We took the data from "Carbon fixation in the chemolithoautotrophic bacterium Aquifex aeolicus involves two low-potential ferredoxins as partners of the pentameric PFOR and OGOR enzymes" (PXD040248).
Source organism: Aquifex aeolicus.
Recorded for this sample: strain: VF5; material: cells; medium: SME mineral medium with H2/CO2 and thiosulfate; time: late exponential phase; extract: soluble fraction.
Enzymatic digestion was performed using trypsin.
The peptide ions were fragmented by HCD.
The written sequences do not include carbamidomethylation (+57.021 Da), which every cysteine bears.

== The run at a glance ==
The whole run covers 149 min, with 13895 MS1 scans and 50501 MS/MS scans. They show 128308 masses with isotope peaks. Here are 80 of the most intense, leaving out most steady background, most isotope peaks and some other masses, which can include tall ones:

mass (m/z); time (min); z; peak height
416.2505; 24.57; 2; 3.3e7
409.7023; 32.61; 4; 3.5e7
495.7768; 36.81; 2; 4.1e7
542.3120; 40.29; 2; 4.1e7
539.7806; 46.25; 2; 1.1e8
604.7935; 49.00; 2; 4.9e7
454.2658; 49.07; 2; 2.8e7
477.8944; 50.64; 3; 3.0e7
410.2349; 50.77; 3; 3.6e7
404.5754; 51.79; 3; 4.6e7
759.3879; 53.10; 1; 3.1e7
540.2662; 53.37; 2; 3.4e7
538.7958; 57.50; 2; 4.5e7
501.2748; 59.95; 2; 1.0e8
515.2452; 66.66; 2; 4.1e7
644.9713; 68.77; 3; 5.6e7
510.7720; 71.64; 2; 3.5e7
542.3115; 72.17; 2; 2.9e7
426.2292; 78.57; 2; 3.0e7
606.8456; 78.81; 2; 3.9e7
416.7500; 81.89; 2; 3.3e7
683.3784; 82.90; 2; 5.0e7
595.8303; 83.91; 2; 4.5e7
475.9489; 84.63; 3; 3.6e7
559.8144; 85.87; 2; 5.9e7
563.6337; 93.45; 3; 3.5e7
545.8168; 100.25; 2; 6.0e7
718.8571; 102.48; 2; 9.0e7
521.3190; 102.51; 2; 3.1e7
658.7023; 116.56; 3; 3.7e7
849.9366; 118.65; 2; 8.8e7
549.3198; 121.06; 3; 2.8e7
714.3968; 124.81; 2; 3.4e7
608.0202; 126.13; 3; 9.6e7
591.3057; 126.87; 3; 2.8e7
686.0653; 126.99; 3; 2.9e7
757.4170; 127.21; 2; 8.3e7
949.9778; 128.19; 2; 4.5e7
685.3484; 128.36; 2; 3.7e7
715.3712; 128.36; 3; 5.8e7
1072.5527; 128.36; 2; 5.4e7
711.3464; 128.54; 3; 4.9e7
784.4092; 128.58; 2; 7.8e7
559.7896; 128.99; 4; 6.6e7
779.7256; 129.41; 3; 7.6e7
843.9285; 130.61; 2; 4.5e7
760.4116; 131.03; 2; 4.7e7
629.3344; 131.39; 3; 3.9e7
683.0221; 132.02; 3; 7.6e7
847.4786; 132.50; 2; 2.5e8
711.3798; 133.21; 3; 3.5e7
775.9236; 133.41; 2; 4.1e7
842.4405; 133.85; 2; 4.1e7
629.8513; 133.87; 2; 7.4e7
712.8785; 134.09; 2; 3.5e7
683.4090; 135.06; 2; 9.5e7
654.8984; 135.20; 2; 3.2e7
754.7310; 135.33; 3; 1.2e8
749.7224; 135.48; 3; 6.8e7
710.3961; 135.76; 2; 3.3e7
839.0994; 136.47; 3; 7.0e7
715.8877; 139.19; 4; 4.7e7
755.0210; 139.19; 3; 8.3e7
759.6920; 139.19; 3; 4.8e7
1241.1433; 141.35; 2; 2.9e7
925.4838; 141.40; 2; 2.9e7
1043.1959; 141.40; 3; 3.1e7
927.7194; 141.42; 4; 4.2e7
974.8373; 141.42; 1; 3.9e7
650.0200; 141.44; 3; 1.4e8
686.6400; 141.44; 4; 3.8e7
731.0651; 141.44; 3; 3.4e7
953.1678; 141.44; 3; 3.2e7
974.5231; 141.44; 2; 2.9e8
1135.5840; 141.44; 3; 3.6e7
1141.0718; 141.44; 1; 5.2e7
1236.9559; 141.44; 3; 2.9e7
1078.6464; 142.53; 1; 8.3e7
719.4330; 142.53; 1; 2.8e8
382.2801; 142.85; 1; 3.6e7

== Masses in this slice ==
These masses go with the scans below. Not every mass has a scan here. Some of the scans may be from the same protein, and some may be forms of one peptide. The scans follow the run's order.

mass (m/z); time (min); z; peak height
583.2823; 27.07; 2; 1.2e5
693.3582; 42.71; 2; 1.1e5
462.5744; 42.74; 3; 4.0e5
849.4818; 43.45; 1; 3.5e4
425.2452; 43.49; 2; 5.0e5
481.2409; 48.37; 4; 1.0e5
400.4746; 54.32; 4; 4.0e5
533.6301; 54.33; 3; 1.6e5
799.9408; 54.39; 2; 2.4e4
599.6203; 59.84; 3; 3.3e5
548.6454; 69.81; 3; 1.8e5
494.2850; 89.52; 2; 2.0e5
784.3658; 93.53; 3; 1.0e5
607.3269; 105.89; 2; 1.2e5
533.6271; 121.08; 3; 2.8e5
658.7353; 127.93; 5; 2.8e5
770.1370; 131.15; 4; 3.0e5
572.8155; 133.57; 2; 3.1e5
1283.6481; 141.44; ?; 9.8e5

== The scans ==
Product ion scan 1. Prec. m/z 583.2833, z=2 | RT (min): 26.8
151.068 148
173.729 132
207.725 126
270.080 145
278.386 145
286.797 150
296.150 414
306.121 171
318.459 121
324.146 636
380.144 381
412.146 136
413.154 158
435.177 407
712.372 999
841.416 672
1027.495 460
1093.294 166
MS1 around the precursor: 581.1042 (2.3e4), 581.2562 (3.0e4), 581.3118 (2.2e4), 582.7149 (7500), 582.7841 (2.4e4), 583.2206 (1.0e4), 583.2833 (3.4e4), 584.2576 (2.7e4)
Fragment matches: 712.37 y6 | 841.42 y7 | 1027.50 y8 | 324.15 b2 | 435.18 b3-H2O | 296.15 a2
Matches: {"HWEPTPQNR as its M+1 isotope": "strong, 85%"}
From: L-aspartate oxidase (nadB, O66973)

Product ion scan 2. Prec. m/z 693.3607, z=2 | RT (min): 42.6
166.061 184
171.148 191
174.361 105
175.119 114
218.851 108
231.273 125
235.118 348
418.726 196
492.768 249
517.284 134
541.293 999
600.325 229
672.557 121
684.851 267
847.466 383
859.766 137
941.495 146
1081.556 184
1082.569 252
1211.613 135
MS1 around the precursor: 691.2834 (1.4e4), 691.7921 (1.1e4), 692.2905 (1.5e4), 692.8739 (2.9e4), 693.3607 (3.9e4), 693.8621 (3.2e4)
Fragment matches: 175.12 y1 | 517.28 y4 | 600.33 y11^2 | 541.29 b6 | 1082.57 b11 | 1211.61 b12 | 941.50 y8-NH3 | 684.85 precursor-NH3^2
Matches: {"GEGAILVNDRGER": "strong, 90%"}
From: L-aspartate oxidase (nadB, O66973)

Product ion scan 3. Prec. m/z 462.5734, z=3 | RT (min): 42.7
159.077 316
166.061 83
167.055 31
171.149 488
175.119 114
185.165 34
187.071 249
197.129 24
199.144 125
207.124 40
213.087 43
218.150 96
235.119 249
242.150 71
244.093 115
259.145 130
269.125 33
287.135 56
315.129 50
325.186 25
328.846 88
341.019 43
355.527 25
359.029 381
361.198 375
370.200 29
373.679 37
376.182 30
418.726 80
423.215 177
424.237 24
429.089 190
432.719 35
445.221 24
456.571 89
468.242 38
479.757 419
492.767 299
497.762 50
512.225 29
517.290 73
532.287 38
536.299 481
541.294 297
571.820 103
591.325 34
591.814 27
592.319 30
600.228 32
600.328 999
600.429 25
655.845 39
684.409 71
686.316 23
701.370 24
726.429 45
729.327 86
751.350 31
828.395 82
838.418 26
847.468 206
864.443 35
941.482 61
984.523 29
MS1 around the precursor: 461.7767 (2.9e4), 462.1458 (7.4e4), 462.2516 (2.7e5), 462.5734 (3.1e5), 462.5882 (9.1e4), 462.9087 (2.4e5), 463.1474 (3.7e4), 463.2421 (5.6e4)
The same neutral mass as scan 2, at another charge and at about the same time. Recurring here: scan 2's b6, y1, y4 and y11^2.
Fragment matches: 175.12 y1 | 517.29 y4 | 259.15 y4^2 | 373.68 y6^2 | 423.22 y7^2 | 479.76 y8^2 | 536.30 y9^2 | 571.82 y10^2 | 600.33 y11^2 | 187.07 b2 | 244.09 b3 | 315.13 b4 | 541.29 b6 | 287.14 y2-NH3 | 729.33 y6-NH3 | 828.40 y7-NH3 | 941.48 y8-NH3 | 591.33 y11-H2O^2 | 591.81 y11-NH3^2 | 655.85 y12-H2O^2 | 159.08 a2 | 456.57 precursor-H2O^3 | 242.15 int GAI | 592.32 y11-NH3^2 isotope
Matches: {"GEGAILVNDRGER": "strong, 90%"}
From: L-aspartate oxidase (nadB, O66973)

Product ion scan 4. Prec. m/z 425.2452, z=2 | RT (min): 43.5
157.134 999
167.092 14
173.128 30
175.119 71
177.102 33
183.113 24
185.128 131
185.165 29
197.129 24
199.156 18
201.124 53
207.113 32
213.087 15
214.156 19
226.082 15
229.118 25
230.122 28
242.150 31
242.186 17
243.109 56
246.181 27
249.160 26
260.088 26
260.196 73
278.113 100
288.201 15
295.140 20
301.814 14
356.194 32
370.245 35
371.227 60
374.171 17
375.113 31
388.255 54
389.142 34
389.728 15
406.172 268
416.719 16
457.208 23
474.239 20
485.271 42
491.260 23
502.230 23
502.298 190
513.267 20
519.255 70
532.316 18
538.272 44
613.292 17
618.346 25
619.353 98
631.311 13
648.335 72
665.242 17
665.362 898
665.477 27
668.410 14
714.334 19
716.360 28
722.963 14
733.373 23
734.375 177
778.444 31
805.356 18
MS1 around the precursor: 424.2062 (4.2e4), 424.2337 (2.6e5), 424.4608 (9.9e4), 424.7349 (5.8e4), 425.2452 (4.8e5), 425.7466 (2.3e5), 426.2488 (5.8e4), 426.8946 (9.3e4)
Fragment matches: 260.20 y2 | 388.26 y3 | 502.30 y4 | 665.36 y5 | 778.44 y6 | 389.73 y6^2 | 185.13 b2 | 242.19 y2-H2O | 370.25 y3-H2O | 371.23 y3-NH3 | 485.27 y4-NH3 | 648.34 y5-NH3 | 157.13 a2 | 214.16 int QI-CO | 242.15 int QI | 243.11 int NQ | 278.11 int YN | 356.19 int NQI | 406.17 int YNQ | 519.26 int IYNQ
Matches: {"AIYNQIK": "very strong, 99%"}
From: L-aspartate oxidase (nadB, O66973)

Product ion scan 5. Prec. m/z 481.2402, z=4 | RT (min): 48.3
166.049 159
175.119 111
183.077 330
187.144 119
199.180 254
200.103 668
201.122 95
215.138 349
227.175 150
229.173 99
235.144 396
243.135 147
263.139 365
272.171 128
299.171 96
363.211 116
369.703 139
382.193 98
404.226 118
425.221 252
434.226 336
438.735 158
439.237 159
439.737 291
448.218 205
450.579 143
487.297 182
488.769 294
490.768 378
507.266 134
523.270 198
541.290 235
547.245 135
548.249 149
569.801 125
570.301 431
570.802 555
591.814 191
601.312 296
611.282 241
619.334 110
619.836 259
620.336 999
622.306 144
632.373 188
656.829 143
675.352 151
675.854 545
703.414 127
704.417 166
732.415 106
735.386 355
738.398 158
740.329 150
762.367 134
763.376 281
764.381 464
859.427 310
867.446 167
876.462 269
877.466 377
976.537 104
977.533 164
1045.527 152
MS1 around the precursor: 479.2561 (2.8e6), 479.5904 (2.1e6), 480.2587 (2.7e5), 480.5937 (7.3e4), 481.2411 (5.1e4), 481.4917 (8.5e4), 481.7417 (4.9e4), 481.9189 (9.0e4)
Fragment matches: 175.12 y1 | 272.17 y2 | 487.30 y4 | 738.40 y7 | 369.70 y7^2 | 867.45 y8 | 434.23 y8^2 | 490.77 y9^2 | 541.29 y10^2 | 591.81 y11^2 | 448.22 b4 | 611.28 b5 | 740.33 b6 | 235.14 y4-H2O^2 | 425.22 y8-H2O^2
Matches: {"KN[Deamidated]GFYETTLEGGHSKPR": "strong, 95%"}
From: L-aspartate oxidase (nadB, O66973)

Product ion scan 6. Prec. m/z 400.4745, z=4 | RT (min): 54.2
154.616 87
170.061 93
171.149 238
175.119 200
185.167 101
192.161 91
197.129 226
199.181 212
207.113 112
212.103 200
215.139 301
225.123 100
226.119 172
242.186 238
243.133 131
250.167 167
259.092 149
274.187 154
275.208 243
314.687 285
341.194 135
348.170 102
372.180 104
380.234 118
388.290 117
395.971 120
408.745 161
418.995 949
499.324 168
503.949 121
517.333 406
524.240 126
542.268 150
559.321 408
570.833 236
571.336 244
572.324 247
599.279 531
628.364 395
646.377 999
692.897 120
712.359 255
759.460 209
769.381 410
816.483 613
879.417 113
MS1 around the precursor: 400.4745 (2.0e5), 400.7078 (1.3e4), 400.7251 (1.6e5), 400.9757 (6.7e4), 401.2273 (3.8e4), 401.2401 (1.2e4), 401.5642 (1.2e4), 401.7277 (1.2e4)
Fragment matches: 275.21 y2 | 388.29 y3 | 517.33 y4 | 646.38 y5 | 759.46 y6 | 380.23 y6^2 | 816.48 y7 | 408.75 y7^2 | 570.83 y10^2 | 499.32 y4-H2O | 250.17 y4-H2O^2 | 628.36 y5-H2O | 314.69 y5-H2O^2 | 395.97 precursor-H2O^4 | 571.34 y10^2 isotope
Matches: {"AGSDKPNLGIEELKK": "very strong, 99%"}
From: L-aspartate oxidase (nadB, O66973)

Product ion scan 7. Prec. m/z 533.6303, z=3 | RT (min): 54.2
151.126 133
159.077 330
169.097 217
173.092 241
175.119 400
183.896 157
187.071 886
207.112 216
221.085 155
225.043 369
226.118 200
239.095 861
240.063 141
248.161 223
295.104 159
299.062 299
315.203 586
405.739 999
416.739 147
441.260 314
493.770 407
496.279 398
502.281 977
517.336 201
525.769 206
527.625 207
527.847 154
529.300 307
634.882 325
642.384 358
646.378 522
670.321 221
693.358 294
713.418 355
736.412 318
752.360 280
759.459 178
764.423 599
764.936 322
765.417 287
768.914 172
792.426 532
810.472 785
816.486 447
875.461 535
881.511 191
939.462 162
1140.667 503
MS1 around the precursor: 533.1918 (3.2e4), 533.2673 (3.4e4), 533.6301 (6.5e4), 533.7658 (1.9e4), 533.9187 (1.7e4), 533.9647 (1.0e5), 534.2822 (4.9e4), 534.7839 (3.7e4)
Same neutral mass as scan 6, at another charge and at about the same time. Shared peaks include that scan's y4, y5, y6 and y7.
Fragment matches: 517.34 y4 | 646.38 y5 | 759.46 y6 | 816.49 y7 | 1140.67 y10 | 634.88 y11^2 | 764.42 y14^2 | 670.32 b7 | 527.63 precursor-H2O^3
Matches: {"AGSDKPNLGIEELKK": "very strong, 99%"}
From: L-aspartate oxidase (nadB, O66973)
Likely also present: GEAPAIVDPAK, 2+, precursor 534.29. Ions: 187.07 b2 | 315.20 y3 | 529.30 y5 | 642.38 y6 | 713.42 y7 | 810.47 y8 | 881.51 y9

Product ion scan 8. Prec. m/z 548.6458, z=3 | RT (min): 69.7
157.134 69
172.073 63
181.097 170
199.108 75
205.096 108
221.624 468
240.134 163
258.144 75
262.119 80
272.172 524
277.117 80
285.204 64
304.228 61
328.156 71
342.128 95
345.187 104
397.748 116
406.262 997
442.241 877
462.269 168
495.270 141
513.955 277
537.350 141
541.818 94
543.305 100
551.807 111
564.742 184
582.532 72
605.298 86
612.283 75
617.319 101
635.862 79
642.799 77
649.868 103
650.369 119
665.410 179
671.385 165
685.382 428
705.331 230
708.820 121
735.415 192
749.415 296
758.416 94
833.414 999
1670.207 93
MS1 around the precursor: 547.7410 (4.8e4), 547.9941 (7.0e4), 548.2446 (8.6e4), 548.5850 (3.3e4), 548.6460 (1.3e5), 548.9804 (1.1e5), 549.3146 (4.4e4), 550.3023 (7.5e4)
Fragment matches: 406.26 y7^2 | 442.24 b4 | 221.62 b4^2 | 605.30 b5 | 833.41 b7 | 551.81 b9^2 | 649.87 b11^2 | 685.38 b12^2 | 749.42 b13^2 | 258.14 y2-NH3 | 397.75 y7-NH3^2 | 650.37 b11^2 isotope
Matches: {"GREVYLDLRPVAQK": "very strong, 99%"}
From: L-aspartate oxidase (nadB, O66973)

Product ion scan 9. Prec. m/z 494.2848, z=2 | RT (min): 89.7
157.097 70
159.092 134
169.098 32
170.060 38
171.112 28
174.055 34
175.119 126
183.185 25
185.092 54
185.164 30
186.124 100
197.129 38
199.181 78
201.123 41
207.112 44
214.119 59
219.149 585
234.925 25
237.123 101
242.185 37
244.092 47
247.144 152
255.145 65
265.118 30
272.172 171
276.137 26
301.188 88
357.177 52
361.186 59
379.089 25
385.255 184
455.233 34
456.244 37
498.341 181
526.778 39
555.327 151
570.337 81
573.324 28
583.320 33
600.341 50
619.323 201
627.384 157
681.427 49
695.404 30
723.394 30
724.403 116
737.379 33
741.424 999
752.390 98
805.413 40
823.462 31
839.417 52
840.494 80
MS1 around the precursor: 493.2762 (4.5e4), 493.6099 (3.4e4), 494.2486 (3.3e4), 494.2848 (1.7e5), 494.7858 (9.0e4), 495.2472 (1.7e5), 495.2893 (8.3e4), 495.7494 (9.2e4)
Fragment matches: 175.12 y1 | 272.17 y2 | 385.26 y3 | 498.34 y4 | 627.38 y5 | 741.42 y6 | 840.49 y7 | 247.14 b2 | 361.19 b3 | 255.15 y2-NH3 | 724.40 y6-NH3 | 823.46 y7-NH3 | 219.15 a2 | 186.12 int VN-CO | 214.12 int VN | 244.09 int NE | 357.18 int NEL | 456.24 int VNEL
Matches: {"FVNELLPR": "very strong, 99%"}
From: L-aspartate oxidase (nadB, O66973)

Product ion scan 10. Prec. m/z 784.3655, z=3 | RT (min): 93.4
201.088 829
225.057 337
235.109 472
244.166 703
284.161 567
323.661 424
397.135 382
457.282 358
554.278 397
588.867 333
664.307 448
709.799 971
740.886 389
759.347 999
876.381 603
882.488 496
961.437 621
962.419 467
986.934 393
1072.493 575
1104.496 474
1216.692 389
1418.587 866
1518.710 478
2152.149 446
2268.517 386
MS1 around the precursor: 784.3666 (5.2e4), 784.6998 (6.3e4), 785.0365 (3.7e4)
Fragment matches: 554.28 y5 | 1072.49 y10 | 1418.59 y13 | 709.80 y13^2 | 876.38 y16^2 | 961.44 y18^2 | 284.16 b3-H2O | 235.11 int YA
Matches: {"TSIQGLYAVGECSCTGIHGANR": "strong, 90%"}
From: L-aspartate oxidase (nadB, O66973)

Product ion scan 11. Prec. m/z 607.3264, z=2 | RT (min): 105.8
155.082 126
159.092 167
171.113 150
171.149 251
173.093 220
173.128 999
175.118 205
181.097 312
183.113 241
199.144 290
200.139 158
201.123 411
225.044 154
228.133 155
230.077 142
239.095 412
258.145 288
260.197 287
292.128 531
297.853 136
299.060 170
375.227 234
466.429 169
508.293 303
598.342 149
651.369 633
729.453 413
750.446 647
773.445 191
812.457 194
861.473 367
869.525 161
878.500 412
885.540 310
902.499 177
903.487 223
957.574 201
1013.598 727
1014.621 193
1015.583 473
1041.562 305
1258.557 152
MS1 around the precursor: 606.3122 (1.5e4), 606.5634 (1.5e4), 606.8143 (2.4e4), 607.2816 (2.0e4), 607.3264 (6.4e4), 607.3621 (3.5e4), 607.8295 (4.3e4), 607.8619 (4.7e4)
Fragment matches: 260.20 y2 | 375.23 y3 | 651.37 y5 | 750.45 y6 | 878.50 y7 | 1041.56 y8 | 173.09 b2 | 861.47 y7-NH3 | 155.08 b2-H2O
Matches: {"TAYQVYLDLK": "very strong, 99%"}
From: L-aspartate oxidase (nadB, O66973)

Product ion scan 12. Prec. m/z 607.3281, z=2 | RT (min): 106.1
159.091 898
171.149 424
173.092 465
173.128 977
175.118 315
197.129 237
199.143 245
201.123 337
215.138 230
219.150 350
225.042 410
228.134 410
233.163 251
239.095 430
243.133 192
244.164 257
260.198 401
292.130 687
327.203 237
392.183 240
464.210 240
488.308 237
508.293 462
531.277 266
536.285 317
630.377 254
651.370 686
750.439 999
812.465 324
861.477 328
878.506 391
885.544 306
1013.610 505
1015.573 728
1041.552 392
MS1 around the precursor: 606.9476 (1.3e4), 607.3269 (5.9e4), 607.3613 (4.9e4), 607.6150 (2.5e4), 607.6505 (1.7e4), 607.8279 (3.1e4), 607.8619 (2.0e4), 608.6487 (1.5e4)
The same precursor as scan 11 and at about the same time. The peaks in common include that scan's b2, y2, y5, y6, y7 and y8.
Fragment matches: 260.20 y2 | 488.31 y4 | 651.37 y5 | 750.44 y6 | 878.51 y7 | 1041.55 y8 | 173.09 b2 | 464.21 b4 | 861.48 y7-NH3 | 392.18 int YLD
Matches: {"TAYQVYLDLK": "very strong, 99%"}
From: L-aspartate oxidase (nadB, O66973)

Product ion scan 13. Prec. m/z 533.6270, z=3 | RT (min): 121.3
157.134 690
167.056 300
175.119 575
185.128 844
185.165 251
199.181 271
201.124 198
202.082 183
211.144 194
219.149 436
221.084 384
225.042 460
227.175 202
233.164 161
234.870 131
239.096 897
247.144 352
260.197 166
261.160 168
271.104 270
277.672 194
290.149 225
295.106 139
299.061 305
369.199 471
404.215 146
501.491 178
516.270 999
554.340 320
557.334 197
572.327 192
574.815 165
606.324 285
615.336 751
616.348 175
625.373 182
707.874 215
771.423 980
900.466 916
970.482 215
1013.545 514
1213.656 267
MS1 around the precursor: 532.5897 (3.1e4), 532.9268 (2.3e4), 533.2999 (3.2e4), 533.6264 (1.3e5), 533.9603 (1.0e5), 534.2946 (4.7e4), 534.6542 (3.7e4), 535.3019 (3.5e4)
Fragment matches: 175.12 y1 | 369.20 y3 | 516.27 y4 | 615.34 y5 | 771.42 y7 | 900.47 y8 | 1013.55 y9 | 1213.66 y11 | 707.87 y13^2 | 185.13 b2 | 157.13 a2 | 199.18 int LL-CO | 201.12 int SL | 202.08 int SN | 219.15 int VF-CO | 227.18 int LL | 247.14 int VF
Matches: {"LASNSLLEGVVFGHR": "very strong, 99%"}
From: L-aspartate oxidase (nadB, O66973)

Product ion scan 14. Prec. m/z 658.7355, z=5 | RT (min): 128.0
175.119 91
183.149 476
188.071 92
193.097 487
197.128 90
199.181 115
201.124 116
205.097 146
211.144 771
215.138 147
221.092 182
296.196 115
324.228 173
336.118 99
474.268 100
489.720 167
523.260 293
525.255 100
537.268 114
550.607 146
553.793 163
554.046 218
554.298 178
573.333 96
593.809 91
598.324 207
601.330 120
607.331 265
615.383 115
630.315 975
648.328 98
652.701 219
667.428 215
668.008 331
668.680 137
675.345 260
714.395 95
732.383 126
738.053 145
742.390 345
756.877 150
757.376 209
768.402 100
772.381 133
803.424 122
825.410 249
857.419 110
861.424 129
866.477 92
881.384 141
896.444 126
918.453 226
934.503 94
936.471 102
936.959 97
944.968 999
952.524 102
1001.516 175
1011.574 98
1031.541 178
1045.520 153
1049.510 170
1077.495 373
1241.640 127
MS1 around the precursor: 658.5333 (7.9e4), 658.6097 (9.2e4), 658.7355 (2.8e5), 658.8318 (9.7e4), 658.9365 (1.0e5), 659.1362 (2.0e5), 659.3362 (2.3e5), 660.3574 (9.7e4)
Fragment matches: 175.12 y1 | 537.27 y10^2 | 593.81 y11^2 | 675.35 y12^2 | 756.88 y13^2 | 825.41 y14^2 | 550.61 y14^3 | 896.44 y16^2 | 944.97 y17^2 | 630.32 y17^3 | 1001.52 y18^2 | 668.01 y18^3 | 738.05 y20^3 | 803.42 y22^3 | 221.09 b2 | 336.12 b3 | 881.38 b7 | 489.72 b8^2 | 1077.50 b9 | 193.10 a2 | 1049.51 a9 | 183.15 int PI-CO | 197.13 int PV | 211.14 int PI | 324.23 int PII | 742.39 int PYREPV | 757.38 y13^2 isotope
Matches: {"GYDPYREPVPIIPAAHYYIGGIEVDDRGR as its M+1 isotope": "very strong, 99%"}
From: L-aspartate oxidase (nadB, O66973)

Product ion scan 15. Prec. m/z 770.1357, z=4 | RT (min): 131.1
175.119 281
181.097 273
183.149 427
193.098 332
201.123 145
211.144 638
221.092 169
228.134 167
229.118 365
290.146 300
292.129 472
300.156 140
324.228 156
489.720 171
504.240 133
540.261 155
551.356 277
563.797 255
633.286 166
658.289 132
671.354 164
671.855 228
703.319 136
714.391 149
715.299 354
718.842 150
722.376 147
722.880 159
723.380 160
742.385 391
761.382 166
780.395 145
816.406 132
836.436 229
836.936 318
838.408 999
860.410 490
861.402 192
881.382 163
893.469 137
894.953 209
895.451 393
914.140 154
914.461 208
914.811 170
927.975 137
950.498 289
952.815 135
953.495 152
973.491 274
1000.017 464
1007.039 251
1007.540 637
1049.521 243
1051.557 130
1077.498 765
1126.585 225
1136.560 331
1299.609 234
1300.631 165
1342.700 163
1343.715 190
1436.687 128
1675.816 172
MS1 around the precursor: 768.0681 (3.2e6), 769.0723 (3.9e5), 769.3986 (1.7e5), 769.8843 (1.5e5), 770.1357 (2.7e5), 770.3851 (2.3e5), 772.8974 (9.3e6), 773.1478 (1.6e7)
Fragment matches: 175.12 y1 | 290.15 y2 | 504.24 y4 | 633.29 y5 | 860.41 y8 | 973.49 y9 | 1136.56 y10 | 1299.61 y11 | 1436.69 y12 | 718.84 y12^2 | 1675.82 y15 | 838.41 y15^2 | 894.95 y16^2 | 1000.02 y18^2 | 914.14 y24^3 | 221.09 b2 | 881.38 b7 | 489.72 b8^2 | 1077.50 b9 | 193.10 a2 | 228.13 int IGG | 300.16 int GIE | 324.23 int PII | 703.32 int PAAHYY | 742.39 int PYREPV | 895.45 y16^2 isotope
Matches: {"GYDPYREPVPIIPAAHYYIGGIEVDDR as its M+2 isotope": "very strong, 99%"}
From: L-aspartate oxidase (nadB, O66973)

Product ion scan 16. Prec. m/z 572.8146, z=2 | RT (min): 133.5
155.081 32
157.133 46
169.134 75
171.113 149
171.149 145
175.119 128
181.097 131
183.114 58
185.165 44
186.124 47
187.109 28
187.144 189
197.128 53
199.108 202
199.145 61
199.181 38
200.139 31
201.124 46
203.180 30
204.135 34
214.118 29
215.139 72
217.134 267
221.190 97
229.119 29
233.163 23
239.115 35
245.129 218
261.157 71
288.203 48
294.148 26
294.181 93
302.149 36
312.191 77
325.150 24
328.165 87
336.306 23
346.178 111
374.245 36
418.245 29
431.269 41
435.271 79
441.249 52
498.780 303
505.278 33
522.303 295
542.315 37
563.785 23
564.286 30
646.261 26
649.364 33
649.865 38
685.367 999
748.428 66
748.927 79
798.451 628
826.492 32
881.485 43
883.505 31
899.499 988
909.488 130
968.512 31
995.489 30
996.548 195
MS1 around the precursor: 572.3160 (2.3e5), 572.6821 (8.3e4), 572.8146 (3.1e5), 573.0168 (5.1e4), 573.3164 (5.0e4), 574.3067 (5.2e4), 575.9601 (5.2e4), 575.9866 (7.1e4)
Fragment matches: 175.12 y1 | 288.20 y2 | 435.27 y3 | 522.30 y4 | 685.37 y5 | 798.45 y6 | 899.50 y7 | 996.55 y8 | 498.78 y8^2 | 245.13 b2 | 346.18 b3 | 418.25 y3-NH3 | 505.28 y4-NH3 | 881.49 y7-H2O | 328.17 b3-H2O | 441.25 b4-H2O | 217.13 a2 | 171.11 int PT-CO | 181.10 int PT-H2O | 187.14 int TI-CO | 197.13 int TI-H2O | 199.11 int PT | 215.14 int TI | 294.18 int PTI-H2O | 312.19 int PTI
Matches: {"FPTIYSFLR as its M+1 isotope": "very strong, 99%"}
From: L-aspartate oxidase (nadB, O66973)

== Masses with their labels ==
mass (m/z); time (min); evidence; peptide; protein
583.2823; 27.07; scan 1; HWEPTPQNR as its M+1 isotope; nadB
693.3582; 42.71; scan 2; GEGAILVNDRGER; nadB
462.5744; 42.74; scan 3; GEGAILVNDRGER; nadB
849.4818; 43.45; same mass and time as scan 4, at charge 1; AIYNQIK; nadB
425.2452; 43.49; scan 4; AIYNQIK; nadB
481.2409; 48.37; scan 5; KN[Deamidated]GFYETTLEGGHSKPR; nadB
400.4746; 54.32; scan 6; AGSDKPNLGIEELKK; nadB
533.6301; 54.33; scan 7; AGSDKPNLGIEELKK; nadB
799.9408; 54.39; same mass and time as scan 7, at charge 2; AGSDKPNLGIEELKK; nadB
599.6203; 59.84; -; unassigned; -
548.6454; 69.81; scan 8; GREVYLDLRPVAQK; nadB
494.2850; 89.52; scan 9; FVNELLPR; nadB
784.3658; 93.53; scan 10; TSIQGLYAVGECSCTGIHGANR; nadB
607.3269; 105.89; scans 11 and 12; TAYQVYLDLK; nadB
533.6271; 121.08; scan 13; LASNSLLEGVVFGHR; nadB
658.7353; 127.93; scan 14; GYDPYREPVPIIPAAHYYIGGIEVDDRGR as its M+1 isotope; nadB
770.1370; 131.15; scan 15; GYDPYREPVPIIPAAHYYIGGIEVDDR as its M+2 isotope; nadB
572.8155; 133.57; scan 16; FPTIYSFLR as its M+1 isotope; nadB
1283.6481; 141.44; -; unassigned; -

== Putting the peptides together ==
- Scans 1, 2, 3, 4, 5, 6, 7, 8, 9, 10, 11, 12, 13, 14, 15 and 16: 13 peptides of L-aspartate oxidase (nadB, O66973). These scans cover residues 113-129, 251-271, 277-283, 285-298, 306-314, 317-392, 406-420 and 451-459 of its 510 residues.